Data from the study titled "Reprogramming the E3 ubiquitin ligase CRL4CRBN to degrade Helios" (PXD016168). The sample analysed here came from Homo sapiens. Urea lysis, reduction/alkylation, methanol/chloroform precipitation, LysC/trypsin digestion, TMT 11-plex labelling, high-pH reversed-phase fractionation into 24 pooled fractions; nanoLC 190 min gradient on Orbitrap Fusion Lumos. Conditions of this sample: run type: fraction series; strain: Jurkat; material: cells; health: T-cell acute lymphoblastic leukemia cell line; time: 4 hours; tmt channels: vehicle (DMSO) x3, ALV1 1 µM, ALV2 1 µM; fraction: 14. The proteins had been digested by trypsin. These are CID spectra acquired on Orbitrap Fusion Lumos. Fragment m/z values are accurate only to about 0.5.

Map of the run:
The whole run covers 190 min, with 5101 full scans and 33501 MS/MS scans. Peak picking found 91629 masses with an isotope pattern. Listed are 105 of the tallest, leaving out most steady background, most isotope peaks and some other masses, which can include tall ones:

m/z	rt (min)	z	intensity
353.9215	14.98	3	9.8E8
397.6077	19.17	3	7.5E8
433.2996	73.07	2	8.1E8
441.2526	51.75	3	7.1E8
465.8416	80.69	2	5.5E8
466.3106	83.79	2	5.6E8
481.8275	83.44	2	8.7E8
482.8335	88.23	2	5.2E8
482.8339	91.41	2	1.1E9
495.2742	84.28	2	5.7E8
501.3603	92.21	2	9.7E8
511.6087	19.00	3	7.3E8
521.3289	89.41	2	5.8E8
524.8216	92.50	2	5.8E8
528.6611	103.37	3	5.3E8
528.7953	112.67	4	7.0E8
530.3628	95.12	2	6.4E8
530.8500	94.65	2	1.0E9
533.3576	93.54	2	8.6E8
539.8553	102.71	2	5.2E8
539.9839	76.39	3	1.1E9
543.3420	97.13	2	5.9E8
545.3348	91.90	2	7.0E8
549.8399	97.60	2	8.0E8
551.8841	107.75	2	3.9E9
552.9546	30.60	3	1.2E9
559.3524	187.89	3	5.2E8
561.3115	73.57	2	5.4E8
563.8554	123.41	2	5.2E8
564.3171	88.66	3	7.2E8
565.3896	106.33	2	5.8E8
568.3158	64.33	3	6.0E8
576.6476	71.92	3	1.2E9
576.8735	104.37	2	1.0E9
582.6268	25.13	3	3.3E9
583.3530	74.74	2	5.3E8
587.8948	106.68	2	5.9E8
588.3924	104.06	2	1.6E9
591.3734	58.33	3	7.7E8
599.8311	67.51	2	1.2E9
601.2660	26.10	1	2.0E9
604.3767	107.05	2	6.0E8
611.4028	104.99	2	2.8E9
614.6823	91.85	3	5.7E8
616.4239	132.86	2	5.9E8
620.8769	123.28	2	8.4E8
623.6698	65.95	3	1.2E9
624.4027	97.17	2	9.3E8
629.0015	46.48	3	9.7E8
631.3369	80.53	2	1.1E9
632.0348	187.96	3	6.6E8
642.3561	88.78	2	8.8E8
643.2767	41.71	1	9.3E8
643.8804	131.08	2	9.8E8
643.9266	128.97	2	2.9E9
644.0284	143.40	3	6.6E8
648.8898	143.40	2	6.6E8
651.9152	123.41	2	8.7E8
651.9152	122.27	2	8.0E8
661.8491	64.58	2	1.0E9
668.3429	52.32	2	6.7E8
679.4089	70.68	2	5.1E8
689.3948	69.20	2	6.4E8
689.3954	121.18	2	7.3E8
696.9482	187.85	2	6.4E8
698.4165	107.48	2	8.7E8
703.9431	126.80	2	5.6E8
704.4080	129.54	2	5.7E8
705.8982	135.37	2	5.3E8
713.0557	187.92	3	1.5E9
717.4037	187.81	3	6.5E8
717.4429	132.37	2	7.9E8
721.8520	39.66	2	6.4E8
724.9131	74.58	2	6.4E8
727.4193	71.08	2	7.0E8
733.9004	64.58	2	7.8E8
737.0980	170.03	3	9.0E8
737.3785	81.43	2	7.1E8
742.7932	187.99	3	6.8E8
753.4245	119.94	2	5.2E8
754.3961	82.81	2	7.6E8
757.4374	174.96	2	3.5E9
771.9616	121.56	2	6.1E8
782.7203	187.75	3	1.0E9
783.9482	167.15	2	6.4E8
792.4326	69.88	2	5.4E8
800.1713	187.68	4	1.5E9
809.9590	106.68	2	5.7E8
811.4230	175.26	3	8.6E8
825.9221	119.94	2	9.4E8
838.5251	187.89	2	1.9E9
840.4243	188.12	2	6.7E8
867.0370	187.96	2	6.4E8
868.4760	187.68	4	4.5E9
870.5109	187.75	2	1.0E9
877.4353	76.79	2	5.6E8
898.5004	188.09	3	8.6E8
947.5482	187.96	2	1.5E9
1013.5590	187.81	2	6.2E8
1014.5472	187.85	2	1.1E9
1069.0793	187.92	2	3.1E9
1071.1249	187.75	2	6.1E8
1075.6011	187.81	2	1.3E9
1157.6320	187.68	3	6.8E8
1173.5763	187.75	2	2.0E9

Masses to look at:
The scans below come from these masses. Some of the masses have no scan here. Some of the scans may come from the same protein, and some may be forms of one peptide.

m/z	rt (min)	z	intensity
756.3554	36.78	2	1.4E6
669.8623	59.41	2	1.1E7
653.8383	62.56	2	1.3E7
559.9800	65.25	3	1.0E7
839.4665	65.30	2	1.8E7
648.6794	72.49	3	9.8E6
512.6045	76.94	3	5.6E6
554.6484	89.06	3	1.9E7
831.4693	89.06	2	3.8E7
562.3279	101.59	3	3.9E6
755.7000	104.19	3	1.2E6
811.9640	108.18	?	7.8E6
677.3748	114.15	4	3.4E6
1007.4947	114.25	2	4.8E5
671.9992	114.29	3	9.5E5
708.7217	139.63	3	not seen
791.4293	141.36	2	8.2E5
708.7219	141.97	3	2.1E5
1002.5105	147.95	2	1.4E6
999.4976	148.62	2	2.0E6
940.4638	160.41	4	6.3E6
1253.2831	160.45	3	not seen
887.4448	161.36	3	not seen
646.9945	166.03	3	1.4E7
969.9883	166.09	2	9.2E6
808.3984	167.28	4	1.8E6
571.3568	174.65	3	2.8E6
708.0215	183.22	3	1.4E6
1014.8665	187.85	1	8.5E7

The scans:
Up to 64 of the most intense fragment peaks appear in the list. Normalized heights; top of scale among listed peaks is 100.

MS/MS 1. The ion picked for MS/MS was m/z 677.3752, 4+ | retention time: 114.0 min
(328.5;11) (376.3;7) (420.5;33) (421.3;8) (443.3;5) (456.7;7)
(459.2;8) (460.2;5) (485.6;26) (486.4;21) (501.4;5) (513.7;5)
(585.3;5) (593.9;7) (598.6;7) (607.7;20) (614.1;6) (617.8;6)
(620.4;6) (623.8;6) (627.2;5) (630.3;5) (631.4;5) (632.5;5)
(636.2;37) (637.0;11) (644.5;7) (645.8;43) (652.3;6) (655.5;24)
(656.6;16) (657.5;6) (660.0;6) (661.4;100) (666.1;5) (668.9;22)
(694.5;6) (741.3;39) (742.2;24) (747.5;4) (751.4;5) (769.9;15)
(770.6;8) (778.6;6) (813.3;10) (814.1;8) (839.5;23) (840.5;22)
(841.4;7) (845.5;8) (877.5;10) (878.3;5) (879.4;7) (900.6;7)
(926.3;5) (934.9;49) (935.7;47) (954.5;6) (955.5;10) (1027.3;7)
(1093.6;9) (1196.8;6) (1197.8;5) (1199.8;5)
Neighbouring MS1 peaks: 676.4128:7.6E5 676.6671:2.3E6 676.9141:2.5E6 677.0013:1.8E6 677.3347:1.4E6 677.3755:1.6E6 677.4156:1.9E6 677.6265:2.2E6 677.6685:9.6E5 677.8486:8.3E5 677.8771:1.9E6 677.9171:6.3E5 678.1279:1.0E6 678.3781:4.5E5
Peptide call: [TMT6plex]-GK[TMT6plex]PVEPFGPIGSQDPSPVFHR, probability 0.99
From: tRNA (carboxymethyluridine(34)-5-O)-methyltransferase ALKBH8 (ALKBH8, Q96BT7)
What each peak is:
328.5: y5(2+)
420.5: y7(2+) or b4(2+)
459.2: y3
485.6: b5(2+)
585.3: y10(2+)
607.7: b7(2+)
636.2: b8(2+)
644.5: b2
655.5: y5
661.4: y12-H2O(2+)
741.3: b3 or b10(2+)
747.5: y14(2+)
769.9: b11(2+)
813.3: b12(2+)
839.5: y7
934.9: b14(2+)
954.5: y8

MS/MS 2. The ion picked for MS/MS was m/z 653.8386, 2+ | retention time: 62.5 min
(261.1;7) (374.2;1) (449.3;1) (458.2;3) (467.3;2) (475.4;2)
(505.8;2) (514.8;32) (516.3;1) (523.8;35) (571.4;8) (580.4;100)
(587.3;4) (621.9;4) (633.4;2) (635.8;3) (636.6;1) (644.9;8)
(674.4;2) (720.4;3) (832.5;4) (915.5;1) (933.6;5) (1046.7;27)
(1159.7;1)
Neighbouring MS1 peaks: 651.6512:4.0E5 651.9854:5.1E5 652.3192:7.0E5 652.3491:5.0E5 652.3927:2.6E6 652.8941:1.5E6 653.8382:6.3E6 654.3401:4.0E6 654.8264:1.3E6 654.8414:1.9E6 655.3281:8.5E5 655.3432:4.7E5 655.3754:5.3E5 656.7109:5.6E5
Peptide call: [TMT6plex]-DGNASGTTLLE, probability 0.99
From: Elongation factor 1-alpha 1 (EEF1A1, P68104) (or a close relative)
What each peak is:
261.1: y2
458.2: y4-NH3
475.4: y4
587.3: b4
633.4: y6
644.9: prec-H2O(2+)
674.4: b5
720.4: y7
832.5: b7
915.5: b8-H2O
933.6: b8
1046.7: b9
1159.7: b10

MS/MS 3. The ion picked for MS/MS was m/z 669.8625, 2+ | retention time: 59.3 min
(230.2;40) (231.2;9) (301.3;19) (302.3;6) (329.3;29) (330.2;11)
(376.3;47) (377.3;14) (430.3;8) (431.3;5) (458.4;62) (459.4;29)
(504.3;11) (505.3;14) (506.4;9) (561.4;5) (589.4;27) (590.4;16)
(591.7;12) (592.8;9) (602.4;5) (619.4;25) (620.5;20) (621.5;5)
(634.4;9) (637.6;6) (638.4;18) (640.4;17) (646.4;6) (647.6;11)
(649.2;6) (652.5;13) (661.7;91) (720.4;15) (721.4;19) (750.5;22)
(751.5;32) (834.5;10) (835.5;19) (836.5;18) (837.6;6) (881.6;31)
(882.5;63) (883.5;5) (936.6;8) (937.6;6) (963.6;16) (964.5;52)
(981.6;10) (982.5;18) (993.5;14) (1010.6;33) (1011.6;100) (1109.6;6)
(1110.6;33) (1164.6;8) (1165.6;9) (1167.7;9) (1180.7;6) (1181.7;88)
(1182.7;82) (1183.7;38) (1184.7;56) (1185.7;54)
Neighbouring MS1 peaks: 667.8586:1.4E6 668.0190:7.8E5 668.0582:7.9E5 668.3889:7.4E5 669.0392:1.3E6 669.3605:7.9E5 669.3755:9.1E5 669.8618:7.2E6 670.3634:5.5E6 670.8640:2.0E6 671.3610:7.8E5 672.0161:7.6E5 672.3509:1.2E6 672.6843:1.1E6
Peptide call: [TMT6plex]-VEMMNEK[TMT6plex], probability 0.99
From: Cytoplasmic 60S subunit biogenesis factor ZNF622 (ZNF622, Q969S3)
What each peak is:
301.3: a1
329.3: b1
376.3: y1
377.3: y1 isotope
430.3: a2
458.4: b2
505.3: y2
561.4: a3
589.4: b3
602.4: y3-NH3
619.4: y3
720.4: b4
750.5: y4
834.5: b5
881.6: y5
963.6: b6
993.5: y6-NH3
1010.6: y6

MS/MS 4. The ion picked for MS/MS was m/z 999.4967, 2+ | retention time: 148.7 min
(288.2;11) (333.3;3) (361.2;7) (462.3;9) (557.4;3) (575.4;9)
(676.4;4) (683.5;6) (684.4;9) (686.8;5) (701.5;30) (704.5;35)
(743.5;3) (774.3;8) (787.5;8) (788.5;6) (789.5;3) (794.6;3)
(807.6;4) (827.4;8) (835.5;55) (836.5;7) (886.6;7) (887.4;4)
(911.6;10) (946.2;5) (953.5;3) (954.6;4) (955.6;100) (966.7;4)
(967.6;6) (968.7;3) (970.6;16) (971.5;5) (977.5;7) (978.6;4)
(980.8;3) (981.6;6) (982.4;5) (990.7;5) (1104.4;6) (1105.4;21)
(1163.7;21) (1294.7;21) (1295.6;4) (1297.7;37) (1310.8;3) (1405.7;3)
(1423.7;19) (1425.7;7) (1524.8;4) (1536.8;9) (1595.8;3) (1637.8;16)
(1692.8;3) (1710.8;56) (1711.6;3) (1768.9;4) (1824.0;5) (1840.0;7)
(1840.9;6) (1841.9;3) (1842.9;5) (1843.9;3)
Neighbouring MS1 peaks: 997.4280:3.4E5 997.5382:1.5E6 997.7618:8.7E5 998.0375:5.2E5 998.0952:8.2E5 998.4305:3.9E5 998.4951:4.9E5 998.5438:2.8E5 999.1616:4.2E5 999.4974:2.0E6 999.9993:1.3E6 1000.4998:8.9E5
Peptide call: [TMT6plex]-MTIEMYPSDQVADLR, probability 0.99
From: Ubiquitin carboxyl-terminal hydrolase 34 (USP34, Q70CQ2)
What each peak is:
288.2: y2
333.3: a1
361.2: b1
462.3: b2
557.4: b3-H2O
575.4: b3
676.4: a4
683.5: y6-H2O
684.4: y6-NH3
701.5: y6
704.5: b4
807.6: a5
835.5: b5
836.5: b5 isotope
886.6: y8-NH3
887.4: y8-NH3 isotope
970.6: a6
981.6: b6-NH3
982.4: b6-NH3 isotope
990.7: prec-H2O(2+)
1163.7: y10
1294.7: y11
1295.6: y11 isotope
1297.7: b9
1405.7: y12-H2O
1423.7: y12
1425.7: b10
1524.8: b11
1536.8: y13
1595.8: b12
1637.8: y14
1692.8: b13-H2O
1710.8: b13
1824.0: b14

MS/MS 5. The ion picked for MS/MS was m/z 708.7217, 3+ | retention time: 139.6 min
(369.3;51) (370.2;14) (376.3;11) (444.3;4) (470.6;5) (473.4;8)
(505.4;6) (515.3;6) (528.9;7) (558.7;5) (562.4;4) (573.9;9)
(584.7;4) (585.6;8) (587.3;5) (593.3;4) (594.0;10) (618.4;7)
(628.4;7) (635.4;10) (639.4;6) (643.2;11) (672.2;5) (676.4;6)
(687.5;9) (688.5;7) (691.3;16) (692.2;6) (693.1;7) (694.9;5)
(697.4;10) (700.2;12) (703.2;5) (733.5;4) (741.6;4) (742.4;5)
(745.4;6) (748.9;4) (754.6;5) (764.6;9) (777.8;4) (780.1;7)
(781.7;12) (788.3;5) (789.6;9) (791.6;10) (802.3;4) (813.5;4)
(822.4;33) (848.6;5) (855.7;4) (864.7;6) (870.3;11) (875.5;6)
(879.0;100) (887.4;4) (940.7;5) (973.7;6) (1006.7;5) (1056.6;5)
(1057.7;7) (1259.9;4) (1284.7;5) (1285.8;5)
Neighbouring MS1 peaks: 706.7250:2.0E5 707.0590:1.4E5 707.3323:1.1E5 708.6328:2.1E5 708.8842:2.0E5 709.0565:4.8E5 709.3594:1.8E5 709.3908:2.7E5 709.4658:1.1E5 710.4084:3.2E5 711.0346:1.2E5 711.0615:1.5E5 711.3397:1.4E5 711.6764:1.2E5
Peptide call: [TMT6plex]-ALSQLGSAVEVNEDIPPR, probability 0.90
From: STAM-binding protein (STAMBP, O95630)
What each peak is:
369.3: y3
370.2: y3 isotope
473.4: a3
528.9: b9(2+)
643.2: b11(2+)
700.2: b12(2+)
742.4: b5
764.6: b13(2+)
822.4: b14(2+)
879.0: b15(2+)
1056.6: b9
1284.7: b11
1285.8: b11 isotope

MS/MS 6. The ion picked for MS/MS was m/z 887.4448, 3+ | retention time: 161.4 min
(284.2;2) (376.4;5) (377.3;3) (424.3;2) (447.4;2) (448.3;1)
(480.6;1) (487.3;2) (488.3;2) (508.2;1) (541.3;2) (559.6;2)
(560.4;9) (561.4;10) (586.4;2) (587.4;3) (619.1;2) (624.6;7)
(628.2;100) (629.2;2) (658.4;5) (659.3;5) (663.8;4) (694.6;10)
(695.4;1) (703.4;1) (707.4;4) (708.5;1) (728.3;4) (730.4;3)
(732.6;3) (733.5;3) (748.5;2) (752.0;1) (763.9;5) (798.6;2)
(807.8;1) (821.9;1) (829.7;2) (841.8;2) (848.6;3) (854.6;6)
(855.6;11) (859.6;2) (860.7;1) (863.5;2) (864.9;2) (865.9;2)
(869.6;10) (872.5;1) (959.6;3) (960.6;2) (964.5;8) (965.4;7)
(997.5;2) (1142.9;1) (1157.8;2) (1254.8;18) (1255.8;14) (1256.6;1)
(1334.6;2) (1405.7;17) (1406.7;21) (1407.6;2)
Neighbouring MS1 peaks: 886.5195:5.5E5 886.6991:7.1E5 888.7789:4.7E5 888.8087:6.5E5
Peptide call: [TMT6plex]-GLC[Carbamidomethyl]FPC[Carbamidomethyl]PGESAPPTPDLEEK[TMT6plex] with an M+1 precursor, probability 0.90
From: Small VCP/p97-interacting protein (SVIP, Q8NHG7)
What each peak is:
376.4: y1
560.4: b3
628.2: y9(2+)
694.6: b11-H2O(2+)
707.4: b4
708.5: b4 isotope
730.4: y4-NH3
848.6: y14(2+)
959.6: y6
960.6: y6 isotope
964.5: b6
1254.8: y9
1255.8: y9 isotope
1405.7: b11

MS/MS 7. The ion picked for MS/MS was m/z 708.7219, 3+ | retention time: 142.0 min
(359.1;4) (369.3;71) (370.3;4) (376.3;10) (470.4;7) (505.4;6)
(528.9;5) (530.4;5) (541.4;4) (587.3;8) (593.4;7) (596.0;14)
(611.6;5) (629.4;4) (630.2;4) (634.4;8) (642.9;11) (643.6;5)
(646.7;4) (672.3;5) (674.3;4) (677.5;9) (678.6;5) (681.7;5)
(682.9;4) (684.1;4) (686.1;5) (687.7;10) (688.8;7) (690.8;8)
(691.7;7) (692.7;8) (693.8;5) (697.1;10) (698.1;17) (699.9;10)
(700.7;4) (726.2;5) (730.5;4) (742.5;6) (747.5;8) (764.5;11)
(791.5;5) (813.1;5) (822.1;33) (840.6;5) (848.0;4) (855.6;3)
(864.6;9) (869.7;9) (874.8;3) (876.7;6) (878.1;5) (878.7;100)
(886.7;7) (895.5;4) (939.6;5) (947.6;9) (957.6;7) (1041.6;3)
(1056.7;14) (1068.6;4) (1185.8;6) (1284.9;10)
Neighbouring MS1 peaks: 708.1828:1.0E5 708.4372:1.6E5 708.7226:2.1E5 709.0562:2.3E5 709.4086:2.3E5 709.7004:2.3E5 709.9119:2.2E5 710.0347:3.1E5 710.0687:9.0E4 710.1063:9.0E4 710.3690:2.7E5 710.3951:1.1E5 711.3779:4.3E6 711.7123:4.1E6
The same precursor as scan 5, but 2 min later. Recurring here: that scan's b9(2+), b11, b11(2+), b12(2+), b13(2+), b14(2+), b15(2+) and y3.
Peptide call: [TMT6plex]-ALSQLGSAVEVNEDIPPR, probability 0.99
From: STAM-binding protein (STAMBP, O95630)
What each peak is:
369.3: y3
370.3: y3 isotope
528.9: b9(2+)
593.4: b10(2+)
629.4: b4
642.9: b11(2+)
699.9: b12(2+)
742.5: b5
764.5: b13(2+)
822.1: b14(2+)
840.6: y7
869.7: b15-H2O(2+) or b7-NH3
878.7: b15(2+)
886.7: b7
957.6: b8
1056.7: b9
1068.6: y9
1185.8: b10
1284.9: b11

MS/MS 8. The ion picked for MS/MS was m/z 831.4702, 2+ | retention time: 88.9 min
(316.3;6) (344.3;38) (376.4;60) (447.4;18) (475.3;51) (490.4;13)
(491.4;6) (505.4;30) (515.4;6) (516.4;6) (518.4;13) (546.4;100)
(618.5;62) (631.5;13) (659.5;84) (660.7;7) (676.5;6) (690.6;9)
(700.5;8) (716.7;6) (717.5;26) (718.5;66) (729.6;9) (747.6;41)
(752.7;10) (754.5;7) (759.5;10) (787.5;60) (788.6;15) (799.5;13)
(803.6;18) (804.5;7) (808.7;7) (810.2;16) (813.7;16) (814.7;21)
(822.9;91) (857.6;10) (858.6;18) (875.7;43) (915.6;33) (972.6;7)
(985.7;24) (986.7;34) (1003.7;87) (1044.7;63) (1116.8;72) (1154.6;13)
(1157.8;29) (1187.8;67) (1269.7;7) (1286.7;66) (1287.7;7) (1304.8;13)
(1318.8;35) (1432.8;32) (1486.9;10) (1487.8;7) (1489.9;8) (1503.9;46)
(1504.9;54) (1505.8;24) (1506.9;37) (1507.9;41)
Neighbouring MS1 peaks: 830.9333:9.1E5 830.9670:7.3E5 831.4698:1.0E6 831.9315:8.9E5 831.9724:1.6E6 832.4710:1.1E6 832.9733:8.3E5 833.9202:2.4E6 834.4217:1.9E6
Peptide call: [TMT6plex]-NMAIQQELEK[TMT6plex], probability 0.99
From: STAM-binding protein (STAMBP, O95630)
What each peak is:
316.3: a1
344.3: b1
376.4: y1
447.4: a2
475.3: b2
505.4: y2
518.4: a3
546.4: b3
618.5: y3
631.5: a4
659.5: b4
729.6: y4-H2O
747.6: y4
759.5: a5
787.5: b5
788.6: b5 isotope
822.9: prec-H2O(2+)
857.6: y5-H2O
858.6: y5-NH3
875.7: y5
915.6: b6
985.7: y6-H2O
1003.7: y6
1044.7: b7
1116.8: y7
1157.8: b8
1187.8: y8
1269.7: b9-NH3
1286.7: b9
1287.7: b9 isotope
1318.8: y9

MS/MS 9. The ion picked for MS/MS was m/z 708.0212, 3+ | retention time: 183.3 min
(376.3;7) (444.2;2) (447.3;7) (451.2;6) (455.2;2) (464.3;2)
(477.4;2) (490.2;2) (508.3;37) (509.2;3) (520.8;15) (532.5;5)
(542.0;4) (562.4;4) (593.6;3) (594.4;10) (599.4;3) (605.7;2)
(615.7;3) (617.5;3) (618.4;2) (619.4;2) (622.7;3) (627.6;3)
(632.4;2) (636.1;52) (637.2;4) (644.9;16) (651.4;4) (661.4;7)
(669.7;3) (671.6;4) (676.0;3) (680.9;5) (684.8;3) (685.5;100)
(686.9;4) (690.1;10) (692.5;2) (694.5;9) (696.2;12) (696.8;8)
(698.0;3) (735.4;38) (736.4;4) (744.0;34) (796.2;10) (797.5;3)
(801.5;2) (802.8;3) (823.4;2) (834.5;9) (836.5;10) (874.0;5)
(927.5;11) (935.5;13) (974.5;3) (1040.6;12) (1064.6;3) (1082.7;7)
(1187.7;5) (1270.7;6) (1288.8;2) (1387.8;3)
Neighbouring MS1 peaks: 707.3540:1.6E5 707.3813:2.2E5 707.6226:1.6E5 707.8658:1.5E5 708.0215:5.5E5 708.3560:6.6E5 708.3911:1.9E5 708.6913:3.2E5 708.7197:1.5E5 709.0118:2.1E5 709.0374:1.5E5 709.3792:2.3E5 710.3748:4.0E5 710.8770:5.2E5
Peptide call: [TMT6plex]-FGYDTNLFTVVQGEM[Oxidation]R, probability 0.99
From: Centrosomal protein of 170 kDa (CEP170, Q5SW79)
What each peak is:
451.2: y3
490.2: y4-H2O
508.3: y4
509.2: y4 isotope
520.8: b7(2+)
542.0: y9(2+)
594.4: b8(2+)
636.1: b9-H2O(2+) or y5
644.9: b9(2+)
685.5: b10-H2O(2+)
694.5: b10(2+) or b4-H2O
735.4: y6
736.4: y6 isotope
744.0: b11(2+)
834.5: y7
927.5: b6
935.5: y8
974.5: b15(2+)
1040.6: b7
1064.6: y9-H2O
1082.7: y9
1187.7: b8
1270.7: b9-H2O
1288.8: b9
1387.8: b10

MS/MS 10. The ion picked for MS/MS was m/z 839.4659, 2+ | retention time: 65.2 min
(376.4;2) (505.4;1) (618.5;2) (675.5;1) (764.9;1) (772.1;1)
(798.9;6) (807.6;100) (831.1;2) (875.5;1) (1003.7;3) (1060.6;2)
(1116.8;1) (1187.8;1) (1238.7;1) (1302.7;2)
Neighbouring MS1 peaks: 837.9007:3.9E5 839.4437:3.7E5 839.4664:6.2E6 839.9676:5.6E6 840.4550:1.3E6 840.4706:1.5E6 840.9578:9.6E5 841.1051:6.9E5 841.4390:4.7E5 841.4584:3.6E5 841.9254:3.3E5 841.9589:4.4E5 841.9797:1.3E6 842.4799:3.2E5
Against scan 8, the neutral mass is about 15.99 Da heavier. The peaks in common include that scan's y1, y2, y3, y6 and y7. Shifted by that mass: scan 8's b4 to 675.5, b7 to 1060.6, b9 to 1302.7.
Peptide call: [TMT6plex]-NM[Oxidation]AIQQELEK[TMT6plex], probability 0.90
From: STAM-binding protein (STAMBP, O95630)
What each peak is:
376.4: y1
505.4: y2
618.5: y3
675.5: b4
1003.7: y6
1060.6: b7
1116.8: y7
1302.7: b9

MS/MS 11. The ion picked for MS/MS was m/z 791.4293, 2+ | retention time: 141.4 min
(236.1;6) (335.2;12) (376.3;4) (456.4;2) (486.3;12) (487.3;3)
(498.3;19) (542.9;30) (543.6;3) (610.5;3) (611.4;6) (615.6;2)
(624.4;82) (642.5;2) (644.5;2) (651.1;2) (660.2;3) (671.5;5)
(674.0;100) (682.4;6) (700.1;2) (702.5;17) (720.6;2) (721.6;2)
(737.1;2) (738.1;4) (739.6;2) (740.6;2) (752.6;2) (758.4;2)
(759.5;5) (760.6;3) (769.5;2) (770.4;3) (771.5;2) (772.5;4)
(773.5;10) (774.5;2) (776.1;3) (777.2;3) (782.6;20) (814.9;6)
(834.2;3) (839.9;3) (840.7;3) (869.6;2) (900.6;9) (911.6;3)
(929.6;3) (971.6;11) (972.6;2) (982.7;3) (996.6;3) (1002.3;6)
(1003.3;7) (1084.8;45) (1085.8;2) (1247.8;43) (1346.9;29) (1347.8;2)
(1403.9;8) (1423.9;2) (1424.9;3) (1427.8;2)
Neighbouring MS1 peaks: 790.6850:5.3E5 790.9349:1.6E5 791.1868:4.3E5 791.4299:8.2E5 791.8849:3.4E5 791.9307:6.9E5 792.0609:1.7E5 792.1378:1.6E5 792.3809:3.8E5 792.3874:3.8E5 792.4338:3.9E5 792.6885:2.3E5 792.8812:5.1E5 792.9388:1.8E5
Peptide call: [TMT6plex]-TVLQTQALYVGC[Carbamidomethyl], probability 0.99
From: HEAT repeat-containing protein 1 (HEATR1, Q9H583)
What each peak is:
236.1: y2
335.2: y3
498.3: y4
543.6: b3
611.4: y5
671.5: b4
682.4: y6
772.5: b5
782.6: prec-H2O(2+)
900.6: b6
911.6: y8
971.6: b7
972.6: b7 isotope
1084.8: b8
1085.8: b8 isotope
1247.8: b9
1346.9: b10
1347.8: b10 isotope
1403.9: b11

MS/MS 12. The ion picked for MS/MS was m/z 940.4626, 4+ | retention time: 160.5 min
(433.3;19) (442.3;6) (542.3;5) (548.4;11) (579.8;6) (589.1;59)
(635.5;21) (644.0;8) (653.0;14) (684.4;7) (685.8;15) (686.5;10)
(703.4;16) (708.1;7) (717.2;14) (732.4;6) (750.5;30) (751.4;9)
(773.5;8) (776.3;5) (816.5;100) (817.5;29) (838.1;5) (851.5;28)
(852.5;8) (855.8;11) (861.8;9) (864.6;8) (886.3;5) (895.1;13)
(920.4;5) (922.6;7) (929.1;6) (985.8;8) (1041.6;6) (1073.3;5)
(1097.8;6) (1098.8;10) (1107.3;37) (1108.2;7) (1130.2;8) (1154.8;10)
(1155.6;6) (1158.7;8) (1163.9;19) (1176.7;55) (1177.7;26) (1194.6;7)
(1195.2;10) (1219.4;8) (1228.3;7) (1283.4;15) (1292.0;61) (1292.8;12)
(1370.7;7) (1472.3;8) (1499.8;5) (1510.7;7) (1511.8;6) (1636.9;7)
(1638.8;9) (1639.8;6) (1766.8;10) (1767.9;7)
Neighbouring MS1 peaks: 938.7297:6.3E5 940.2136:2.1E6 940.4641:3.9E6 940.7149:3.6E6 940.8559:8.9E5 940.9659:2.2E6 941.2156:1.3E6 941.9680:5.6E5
Peptide call: [TMT6plex]-DASEALPTDQLENNELNELQQPDLTDSDGK[TMT6plex] with an M+1 precursor, probability 0.60; or [TMT6plex]-DASEALPTDQLENN[Deamidated]ELNELQQPDLTDSDGK[TMT6plex], probability 0.15; or [TMT6plex]-DASEALPTDQLEN[Deamidated]NELNELQQPDLTDSDGK[TMT6plex], probability 0.10; or [TMT6plex]-DASEALPTDQLENNELN[Deamidated]ELQQPDLTDSDGK[TMT6plex], probability 0.10
From: Consortin (CNST, Q6PJW8)
What each peak is, taking the likeliest candidate:
433.3: y2
548.4: y3
589.1: y9(2+)
635.5: y4
653.0: y10(2+)
703.4: b5
717.2: y11(2+)
732.4: y5-H2O
750.5: y5
751.4: y5 isotope
773.5: y12(2+)
816.5: b6
817.5: b6 isotope
838.1: y13(2+)
851.5: y6
852.5: y6 isotope
895.1: y14(2+)
929.1: b15(2+)
985.8: b16(2+)
1073.3: y17(2+)
1107.3: b18(2+)
1130.2: y18(2+)
1154.8: b19-H2O(2+)
1158.7: y9-H2O
1163.9: b19(2+)
1176.7: y9
1177.7: y9 isotope
1194.6: y19(2+)
1292.0: b21(2+)
1370.7: b11
1499.8: b12

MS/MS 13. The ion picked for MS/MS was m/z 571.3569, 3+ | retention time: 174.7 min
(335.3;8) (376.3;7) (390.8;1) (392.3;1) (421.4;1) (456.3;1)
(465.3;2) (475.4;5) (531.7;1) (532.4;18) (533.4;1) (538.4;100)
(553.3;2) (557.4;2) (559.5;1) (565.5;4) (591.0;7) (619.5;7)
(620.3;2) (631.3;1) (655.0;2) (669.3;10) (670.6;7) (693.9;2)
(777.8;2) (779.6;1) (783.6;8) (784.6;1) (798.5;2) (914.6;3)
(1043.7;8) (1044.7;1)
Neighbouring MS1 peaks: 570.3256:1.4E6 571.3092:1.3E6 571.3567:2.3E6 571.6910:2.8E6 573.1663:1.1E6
Peptide call: [TMT6plex]-TLLLIMEHGVK[TMT6plex], probability 0.99
From: Ubiquitin carboxyl-terminal hydrolase 34 (USP34, Q70CQ2)
What each peak is:
335.3: y4(2+)
376.3: y1
465.3: y6(2+)
475.4: y2
532.4: y3
533.4: y3 isotope
557.4: b3
565.5: prec-H2O(3+)
591.0: b8(2+)
619.5: b9(2+)
669.3: b10(2+) or y4
670.6: b4
783.6: b5
784.6: b5 isotope
798.5: y5
914.6: b6
1043.7: b7
1044.7: b7 isotope

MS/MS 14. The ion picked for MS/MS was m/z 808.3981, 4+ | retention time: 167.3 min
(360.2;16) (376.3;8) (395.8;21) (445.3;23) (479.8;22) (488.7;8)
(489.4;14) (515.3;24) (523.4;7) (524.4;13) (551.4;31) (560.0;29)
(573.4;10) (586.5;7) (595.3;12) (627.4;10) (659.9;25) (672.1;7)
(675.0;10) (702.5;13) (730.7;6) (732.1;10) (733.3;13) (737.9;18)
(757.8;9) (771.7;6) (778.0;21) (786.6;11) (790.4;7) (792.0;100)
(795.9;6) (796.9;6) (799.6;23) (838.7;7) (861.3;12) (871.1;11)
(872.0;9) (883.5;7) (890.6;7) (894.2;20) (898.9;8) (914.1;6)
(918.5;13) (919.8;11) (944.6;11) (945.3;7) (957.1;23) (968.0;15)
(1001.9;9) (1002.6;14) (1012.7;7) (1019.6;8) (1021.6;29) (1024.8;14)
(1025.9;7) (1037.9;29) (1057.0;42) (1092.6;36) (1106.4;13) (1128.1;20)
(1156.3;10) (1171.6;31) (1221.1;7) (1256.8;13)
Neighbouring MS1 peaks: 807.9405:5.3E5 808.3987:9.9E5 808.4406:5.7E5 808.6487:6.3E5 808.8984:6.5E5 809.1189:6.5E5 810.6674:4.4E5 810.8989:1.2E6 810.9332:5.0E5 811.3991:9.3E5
Peptide call: [TMT6plex]-ALHPAAVSAAAEFENAESEADFSIHFNR, probability 0.99
From: Centrosomal protein of 170 kDa (CEP170, Q5SW79) (or a close relative)
What each peak is:
360.2: b5(2+)
395.8: b6(2+)
445.3: b7(2+)
523.4: a3
524.4: b9(2+)
551.4: b3
560.0: b10(2+)
573.4: y4
595.3: b11(2+)
659.9: b12(2+)
790.4: b6
883.5: y15(2+)
890.6: b16(2+)
894.2: y25(3+)
957.1: y16(2+)
1021.6: y17(2+)
1057.0: y18(2+)
1092.6: y19(2+)
1106.4: y9
1128.1: y20(2+)
1156.3: b21(2+)
1171.6: y21(2+)
1256.8: y23(2+)

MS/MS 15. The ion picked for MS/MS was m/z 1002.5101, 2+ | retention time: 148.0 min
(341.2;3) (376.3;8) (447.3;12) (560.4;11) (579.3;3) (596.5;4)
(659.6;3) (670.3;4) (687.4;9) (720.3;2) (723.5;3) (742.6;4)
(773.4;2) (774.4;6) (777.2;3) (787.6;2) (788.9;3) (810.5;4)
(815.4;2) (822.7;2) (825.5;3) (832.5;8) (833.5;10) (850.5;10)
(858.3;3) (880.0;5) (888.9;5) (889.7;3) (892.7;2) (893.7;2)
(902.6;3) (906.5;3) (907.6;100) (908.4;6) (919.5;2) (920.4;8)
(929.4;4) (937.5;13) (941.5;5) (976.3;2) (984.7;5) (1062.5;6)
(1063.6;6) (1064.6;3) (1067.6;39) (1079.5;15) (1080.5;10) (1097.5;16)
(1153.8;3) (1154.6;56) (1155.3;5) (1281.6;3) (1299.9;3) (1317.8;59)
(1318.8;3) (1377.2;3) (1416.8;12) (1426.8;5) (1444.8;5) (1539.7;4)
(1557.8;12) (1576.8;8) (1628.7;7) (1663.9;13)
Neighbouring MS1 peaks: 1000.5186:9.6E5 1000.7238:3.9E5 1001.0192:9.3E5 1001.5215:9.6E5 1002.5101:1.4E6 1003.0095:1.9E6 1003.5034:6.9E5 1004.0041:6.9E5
Peptide call: NLLSC[Carbamidomethyl]VYSC[Carbamidomethyl]PSYIAK[TMT6plex], probability 0.99
From: HEAT repeat-containing protein 1 (HEATR1, Q9H583)
What each peak is:
341.2: b3
376.3: y1
447.3: y2
560.4: y3
670.3: b6-NH3
687.4: b6
723.5: y4
788.9: y11(2+)
810.5: y5
832.5: b7-H2O or y12(2+)
833.5: b7-NH3
850.5: b7
907.6: y6
919.5: b8-H2O
920.4: b8-NH3
937.5: b8
1067.6: y7
1079.5: b9-H2O
1097.5: b9
1154.6: y8
1281.6: b11
1299.9: y9-H2O
1317.8: y9
1318.8: y9 isotope
1416.8: y10
1426.8: b12-H2O
1444.8: b12
1539.7: b13-H2O
1557.8: b13
1576.8: y11
1628.7: b14
1663.9: y12

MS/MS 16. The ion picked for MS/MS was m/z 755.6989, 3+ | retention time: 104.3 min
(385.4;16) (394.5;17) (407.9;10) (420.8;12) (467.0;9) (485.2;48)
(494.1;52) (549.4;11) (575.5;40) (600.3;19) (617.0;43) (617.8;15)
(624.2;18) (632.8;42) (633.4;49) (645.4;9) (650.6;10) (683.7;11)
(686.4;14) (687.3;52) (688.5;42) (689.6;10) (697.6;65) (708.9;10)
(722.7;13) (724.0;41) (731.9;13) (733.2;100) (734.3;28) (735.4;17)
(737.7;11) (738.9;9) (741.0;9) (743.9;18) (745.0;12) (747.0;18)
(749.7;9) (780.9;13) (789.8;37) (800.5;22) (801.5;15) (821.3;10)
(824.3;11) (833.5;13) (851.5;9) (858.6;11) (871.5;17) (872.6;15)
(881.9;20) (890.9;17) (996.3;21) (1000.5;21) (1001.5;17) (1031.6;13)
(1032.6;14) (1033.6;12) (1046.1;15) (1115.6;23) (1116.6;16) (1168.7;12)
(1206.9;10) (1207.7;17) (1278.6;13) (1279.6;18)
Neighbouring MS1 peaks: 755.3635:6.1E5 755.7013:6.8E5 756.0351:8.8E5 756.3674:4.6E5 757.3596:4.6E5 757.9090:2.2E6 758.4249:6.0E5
Peptide call: unknown

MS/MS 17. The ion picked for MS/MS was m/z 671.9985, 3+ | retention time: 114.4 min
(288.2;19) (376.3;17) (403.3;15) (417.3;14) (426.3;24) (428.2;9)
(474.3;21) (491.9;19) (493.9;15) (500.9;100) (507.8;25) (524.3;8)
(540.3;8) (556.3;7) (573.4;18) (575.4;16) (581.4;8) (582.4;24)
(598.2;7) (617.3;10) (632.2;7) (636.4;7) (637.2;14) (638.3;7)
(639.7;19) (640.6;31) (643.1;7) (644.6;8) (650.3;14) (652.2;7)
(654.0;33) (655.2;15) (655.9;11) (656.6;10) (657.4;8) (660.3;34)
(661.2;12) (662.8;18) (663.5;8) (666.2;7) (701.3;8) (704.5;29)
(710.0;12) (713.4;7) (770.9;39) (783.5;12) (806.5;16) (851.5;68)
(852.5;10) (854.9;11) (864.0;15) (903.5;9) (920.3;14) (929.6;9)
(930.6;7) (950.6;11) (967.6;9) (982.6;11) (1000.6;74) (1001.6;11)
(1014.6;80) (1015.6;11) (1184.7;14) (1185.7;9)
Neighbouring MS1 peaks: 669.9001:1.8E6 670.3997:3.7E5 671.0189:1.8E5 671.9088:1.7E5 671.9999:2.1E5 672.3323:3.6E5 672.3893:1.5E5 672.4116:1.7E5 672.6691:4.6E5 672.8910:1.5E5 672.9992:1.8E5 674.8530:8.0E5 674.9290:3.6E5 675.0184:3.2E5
Against scan 4, this peptide measures about 15.99 Da heavier. Recurring here: scan 4's b3, b4 and y2. Shifted by that mass: scan 4's b5 to 851.5.
Peptide call: [TMT6plex]-MTIEM[Oxidation]YPSDQVADLR, probability 0.98
From: Ubiquitin carboxyl-terminal hydrolase 34 (USP34, Q70CQ2)
What each peak is:
288.2: y2
403.3: y3
474.3: y4
491.9: y9-H2O(2+)
500.9: y9(2+)
573.4: y5
575.4: b3
582.4: y10(2+)
655.9: y11(2+)
666.2: prec-H2O(3+)
704.5: b4
770.9: b11(2+)
806.5: b12(2+)
851.5: b5
852.5: b5 isotope
854.9: b13-H2O(2+)
864.0: b13(2+)
903.5: y8
982.6: y9-H2O
1000.6: y9
1001.6: y9 isotope
1014.6: b6
1015.6: b6 isotope

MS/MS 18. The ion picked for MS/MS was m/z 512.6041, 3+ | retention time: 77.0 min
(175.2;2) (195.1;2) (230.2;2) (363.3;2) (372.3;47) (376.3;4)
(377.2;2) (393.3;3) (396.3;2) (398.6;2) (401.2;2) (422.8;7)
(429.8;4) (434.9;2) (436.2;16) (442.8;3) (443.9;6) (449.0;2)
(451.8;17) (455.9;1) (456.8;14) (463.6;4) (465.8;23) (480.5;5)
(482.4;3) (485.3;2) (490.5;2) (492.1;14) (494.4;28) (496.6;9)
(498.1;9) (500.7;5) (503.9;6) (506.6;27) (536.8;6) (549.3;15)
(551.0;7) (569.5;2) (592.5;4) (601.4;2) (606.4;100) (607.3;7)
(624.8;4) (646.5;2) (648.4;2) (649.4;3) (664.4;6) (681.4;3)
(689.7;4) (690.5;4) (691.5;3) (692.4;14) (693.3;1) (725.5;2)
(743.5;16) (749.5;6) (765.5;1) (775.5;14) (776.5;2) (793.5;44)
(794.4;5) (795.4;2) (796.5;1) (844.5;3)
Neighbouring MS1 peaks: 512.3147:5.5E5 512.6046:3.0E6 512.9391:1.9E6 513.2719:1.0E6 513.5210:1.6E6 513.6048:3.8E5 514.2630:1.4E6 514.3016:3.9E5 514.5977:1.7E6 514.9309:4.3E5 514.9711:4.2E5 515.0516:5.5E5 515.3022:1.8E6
Peptide call: [TMT6plex]-YLWTHGITC[Carbamidomethyl]R, probability 0.99
From: tRNA (carboxymethyluridine(34)-5-O)-methyltransferase ALKBH8 (ALKBH8, Q96BT7)
What each peak is:
372.3: y6(2+)
393.3: b1
422.8: y7(2+)
436.2: y3
456.8: b5-H2O(2+)
465.8: b5(2+)
494.4: b6(2+)
549.3: y4
551.0: b7(2+)
606.4: y5
607.3: y5 isotope
664.4: a3
681.4: b9(2+)
692.4: b3
693.3: b3 isotope
743.5: y6
775.5: b4-H2O
776.5: b4-H2O isotope
793.5: b4
794.4: b4 isotope
844.5: y7

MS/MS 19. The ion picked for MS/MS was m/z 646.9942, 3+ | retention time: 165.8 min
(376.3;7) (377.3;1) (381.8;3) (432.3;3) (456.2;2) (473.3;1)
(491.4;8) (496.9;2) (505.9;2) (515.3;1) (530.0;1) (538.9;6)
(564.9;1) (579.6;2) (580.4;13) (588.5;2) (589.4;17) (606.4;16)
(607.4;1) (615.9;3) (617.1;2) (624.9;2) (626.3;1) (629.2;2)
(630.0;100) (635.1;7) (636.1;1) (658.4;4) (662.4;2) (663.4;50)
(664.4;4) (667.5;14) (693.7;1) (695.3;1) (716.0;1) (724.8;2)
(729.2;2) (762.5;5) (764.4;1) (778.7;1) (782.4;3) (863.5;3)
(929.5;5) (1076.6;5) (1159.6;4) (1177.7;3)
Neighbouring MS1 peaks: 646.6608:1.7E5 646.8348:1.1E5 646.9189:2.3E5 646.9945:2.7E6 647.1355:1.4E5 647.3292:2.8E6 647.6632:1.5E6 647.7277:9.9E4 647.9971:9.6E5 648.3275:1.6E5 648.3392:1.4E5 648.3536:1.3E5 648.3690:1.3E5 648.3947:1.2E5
Peptide call: [TMT6plex]-FC[Carbamidomethyl]GTSFFTVGDDK[TMT6plex], probability 0.99
From: DDB1- and CUL4-associated factor 13 (DCAF13, Q9NV06)
What each peak is:
376.3: y1
381.8: y5(2+)
432.3: y6(2+)
456.2: b6-H2O(2+)
491.4: y2
538.9: b7(2+)
580.4: b8-H2O(2+)
589.4: b8(2+) or y3-NH3
606.4: y3
607.4: y3 isotope
630.0: b9-H2O(2+)
658.4: b10-H2O(2+)
663.4: y4
667.5: b10(2+)
762.5: y5
863.5: y6
929.5: b6
1076.6: b7
1159.6: b8-H2O
1177.7: b8

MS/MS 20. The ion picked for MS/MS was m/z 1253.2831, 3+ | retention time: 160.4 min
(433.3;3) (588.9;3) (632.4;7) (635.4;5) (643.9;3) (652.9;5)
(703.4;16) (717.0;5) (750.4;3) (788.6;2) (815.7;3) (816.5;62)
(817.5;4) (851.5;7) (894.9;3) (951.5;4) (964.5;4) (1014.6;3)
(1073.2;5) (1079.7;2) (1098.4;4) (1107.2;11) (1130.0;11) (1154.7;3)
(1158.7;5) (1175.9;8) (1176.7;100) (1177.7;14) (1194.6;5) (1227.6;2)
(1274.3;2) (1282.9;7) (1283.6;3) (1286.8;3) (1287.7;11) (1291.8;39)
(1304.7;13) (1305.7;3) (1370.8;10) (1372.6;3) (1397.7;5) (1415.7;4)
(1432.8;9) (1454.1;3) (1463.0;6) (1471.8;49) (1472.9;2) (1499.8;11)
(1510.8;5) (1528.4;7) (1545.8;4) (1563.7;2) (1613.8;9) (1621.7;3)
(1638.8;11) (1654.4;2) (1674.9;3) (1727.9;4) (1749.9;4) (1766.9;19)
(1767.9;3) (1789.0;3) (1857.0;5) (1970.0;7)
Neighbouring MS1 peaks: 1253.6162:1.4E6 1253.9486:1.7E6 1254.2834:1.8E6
Peptide call: [TMT6plex]-DASEALPTDQLENNELNELQQPDLTDSDGK[TMT6plex], probability 0.99
From: Consortin (CNST, Q6PJW8)
What each peak is:
433.3: y2
588.9: y9(2+)
632.4: b4
635.4: y4
652.9: y10(2+)
703.4: b5
717.0: y11(2+)
750.4: y5
816.5: b6
817.5: b6 isotope
851.5: y6
951.5: y15(2+)
964.5: y7
1014.6: b8
1073.2: y17(2+)
1079.7: y8
1107.2: b18(2+)
1130.0: y18(2+)
1154.7: b19-H2O(2+)
1158.7: y9-H2O
1176.7: y9
1177.7: y9 isotope
1194.6: y19(2+)
1227.6: b20(2+)
1286.8: y10-H2O
1287.7: y10-NH3
1291.8: b21(2+)
1304.7: y10
1305.7: y10 isotope
1370.8: b11
1397.7: b23(2+)
1415.7: y11-NH3
1432.8: y11
1471.8: y24(2+)
1499.8: b12
1528.4: y25(2+)
1545.8: y12
1613.8: b13
1654.4: b28-H2O(2+)
1674.9: y13
1727.9: b14
1789.0: y14
1857.0: b15
1970.0: b16

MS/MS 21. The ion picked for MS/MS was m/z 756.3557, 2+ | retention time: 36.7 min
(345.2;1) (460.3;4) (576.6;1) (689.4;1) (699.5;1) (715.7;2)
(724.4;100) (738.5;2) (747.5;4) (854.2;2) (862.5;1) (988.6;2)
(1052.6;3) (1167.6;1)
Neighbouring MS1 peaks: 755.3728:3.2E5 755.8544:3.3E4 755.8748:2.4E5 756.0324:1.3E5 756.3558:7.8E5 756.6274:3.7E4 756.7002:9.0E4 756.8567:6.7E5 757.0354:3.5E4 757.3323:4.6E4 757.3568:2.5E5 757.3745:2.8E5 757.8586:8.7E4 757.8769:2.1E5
Peptide call: [TMT6plex]-DDC[Carbamidomethyl]ELM[Oxidation]LQSR, probability 0.90
From: Centrosomal protein of 170 kDa (CEP170, Q5SW79)
What each peak is:
345.2: b1
460.3: b2
747.5: prec-H2O(2+)
862.5: b5
1052.6: y8

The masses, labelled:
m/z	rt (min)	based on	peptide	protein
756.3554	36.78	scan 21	[TMT6plex]-DDC[Carbamidomethyl]ELM[Oxidation]LQSR	CEP170
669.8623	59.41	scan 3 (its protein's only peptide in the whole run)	[TMT6plex]-VEMMNEK[TMT6plex]	ZNF622 (rests on one peptide)
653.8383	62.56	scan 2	[TMT6plex]-DGNASGTTLLE	EEF1A1 (or a close relative)
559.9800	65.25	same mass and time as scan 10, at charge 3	[TMT6plex]-NM[Oxidation]AIQQELEK[TMT6plex]	STAMBP
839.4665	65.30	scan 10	[TMT6plex]-NM[Oxidation]AIQQELEK[TMT6plex]	STAMBP
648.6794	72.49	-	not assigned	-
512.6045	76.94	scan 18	[TMT6plex]-YLWTHGITC[Carbamidomethyl]R	ALKBH8
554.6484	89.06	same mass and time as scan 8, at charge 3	[TMT6plex]-NMAIQQELEK[TMT6plex]	STAMBP
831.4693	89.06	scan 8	[TMT6plex]-NMAIQQELEK[TMT6plex]	STAMBP
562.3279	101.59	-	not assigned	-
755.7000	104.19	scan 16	not assigned	-
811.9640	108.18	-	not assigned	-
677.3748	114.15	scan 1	[TMT6plex]-GK[TMT6plex]PVEPFGPIGSQDPSPVFHR	ALKBH8
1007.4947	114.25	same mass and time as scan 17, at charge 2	[TMT6plex]-MTIEM[Oxidation]YPSDQVADLR	USP34
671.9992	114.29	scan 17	[TMT6plex]-MTIEM[Oxidation]YPSDQVADLR	USP34
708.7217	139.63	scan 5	[TMT6plex]-ALSQLGSAVEVNEDIPPR	STAMBP
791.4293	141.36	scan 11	[TMT6plex]-TVLQTQALYVGC[Carbamidomethyl]	HEATR1
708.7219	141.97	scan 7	[TMT6plex]-ALSQLGSAVEVNEDIPPR	STAMBP
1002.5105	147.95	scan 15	NLLSC[Carbamidomethyl]VYSC[Carbamidomethyl]PSYIAK[TMT6plex]	HEATR1
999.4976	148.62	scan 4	[TMT6plex]-MTIEMYPSDQVADLR	USP34
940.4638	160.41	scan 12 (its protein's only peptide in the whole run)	[TMT6plex]-DASEALPTDQLENNELNELQQPDLTDSDGK[TMT6plex] with an M+1 precursor (uncertain)	CNST (rests on one peptide)
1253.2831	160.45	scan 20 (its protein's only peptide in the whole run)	[TMT6plex]-DASEALPTDQLENNELNELQQPDLTDSDGK[TMT6plex]	CNST (rests on one peptide)
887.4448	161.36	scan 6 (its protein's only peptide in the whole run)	[TMT6plex]-GLC[Carbamidomethyl]FPC[Carbamidomethyl]PGESAPPTPDLEEK[TMT6plex] with an M+1 precursor	SVIP (rests on one peptide)
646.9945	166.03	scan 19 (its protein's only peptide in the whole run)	[TMT6plex]-FC[Carbamidomethyl]GTSFFTVGDDK[TMT6plex]	DCAF13 (rests on one peptide)
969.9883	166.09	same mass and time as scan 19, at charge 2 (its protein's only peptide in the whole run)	[TMT6plex]-FC[Carbamidomethyl]GTSFFTVGDDK[TMT6plex]	DCAF13 (rests on one peptide)
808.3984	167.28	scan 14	[TMT6plex]-ALHPAAVSAAAEFENAESEADFSIHFNR	CEP170 (or a close relative)
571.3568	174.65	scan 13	[TMT6plex]-TLLLIMEHGVK[TMT6plex]	USP34
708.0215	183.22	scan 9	[TMT6plex]-FGYDTNLFTVVQGEM[Oxidation]R	CEP170
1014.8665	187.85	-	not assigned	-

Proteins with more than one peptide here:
- Scans 1 and 18: 2 peptides of tRNA (carboxymethyluridine(34)-5-O)-methyltransferase ALKBH8 (ALKBH8, Q96BT7). These scans cover residues 288-297 and 605-625 of its 664 residues.
- Scans 4, 13 and 17: 2 peptides of Ubiquitin carboxyl-terminal hydrolase 34 (USP34, Q70CQ2). These scans cover residues 1224-1238 and 2423-2433 of its 3546 residues.
- Scans 5, 7, 8 and 10: 2 peptides of STAM-binding protein (STAMBP, O95630). These scans cover residues 17-34 and 135-144 of its 424 residues.
- Scans 9, 14 and 21: 3 peptides of Centrosomal protein of 170 kDa (CEP170, Q5SW79). These scans cover residues 28-37, 89-104 and 1543-1570 of its 1584 residues. 1 of the peptides could also come from a close relative.
- Scans 11 and 15: 2 peptides of HEAT repeat-containing protein 1 (HEATR1, Q9H583). These scans cover residues 887-898 and 1002-1016 of its 2144 residues.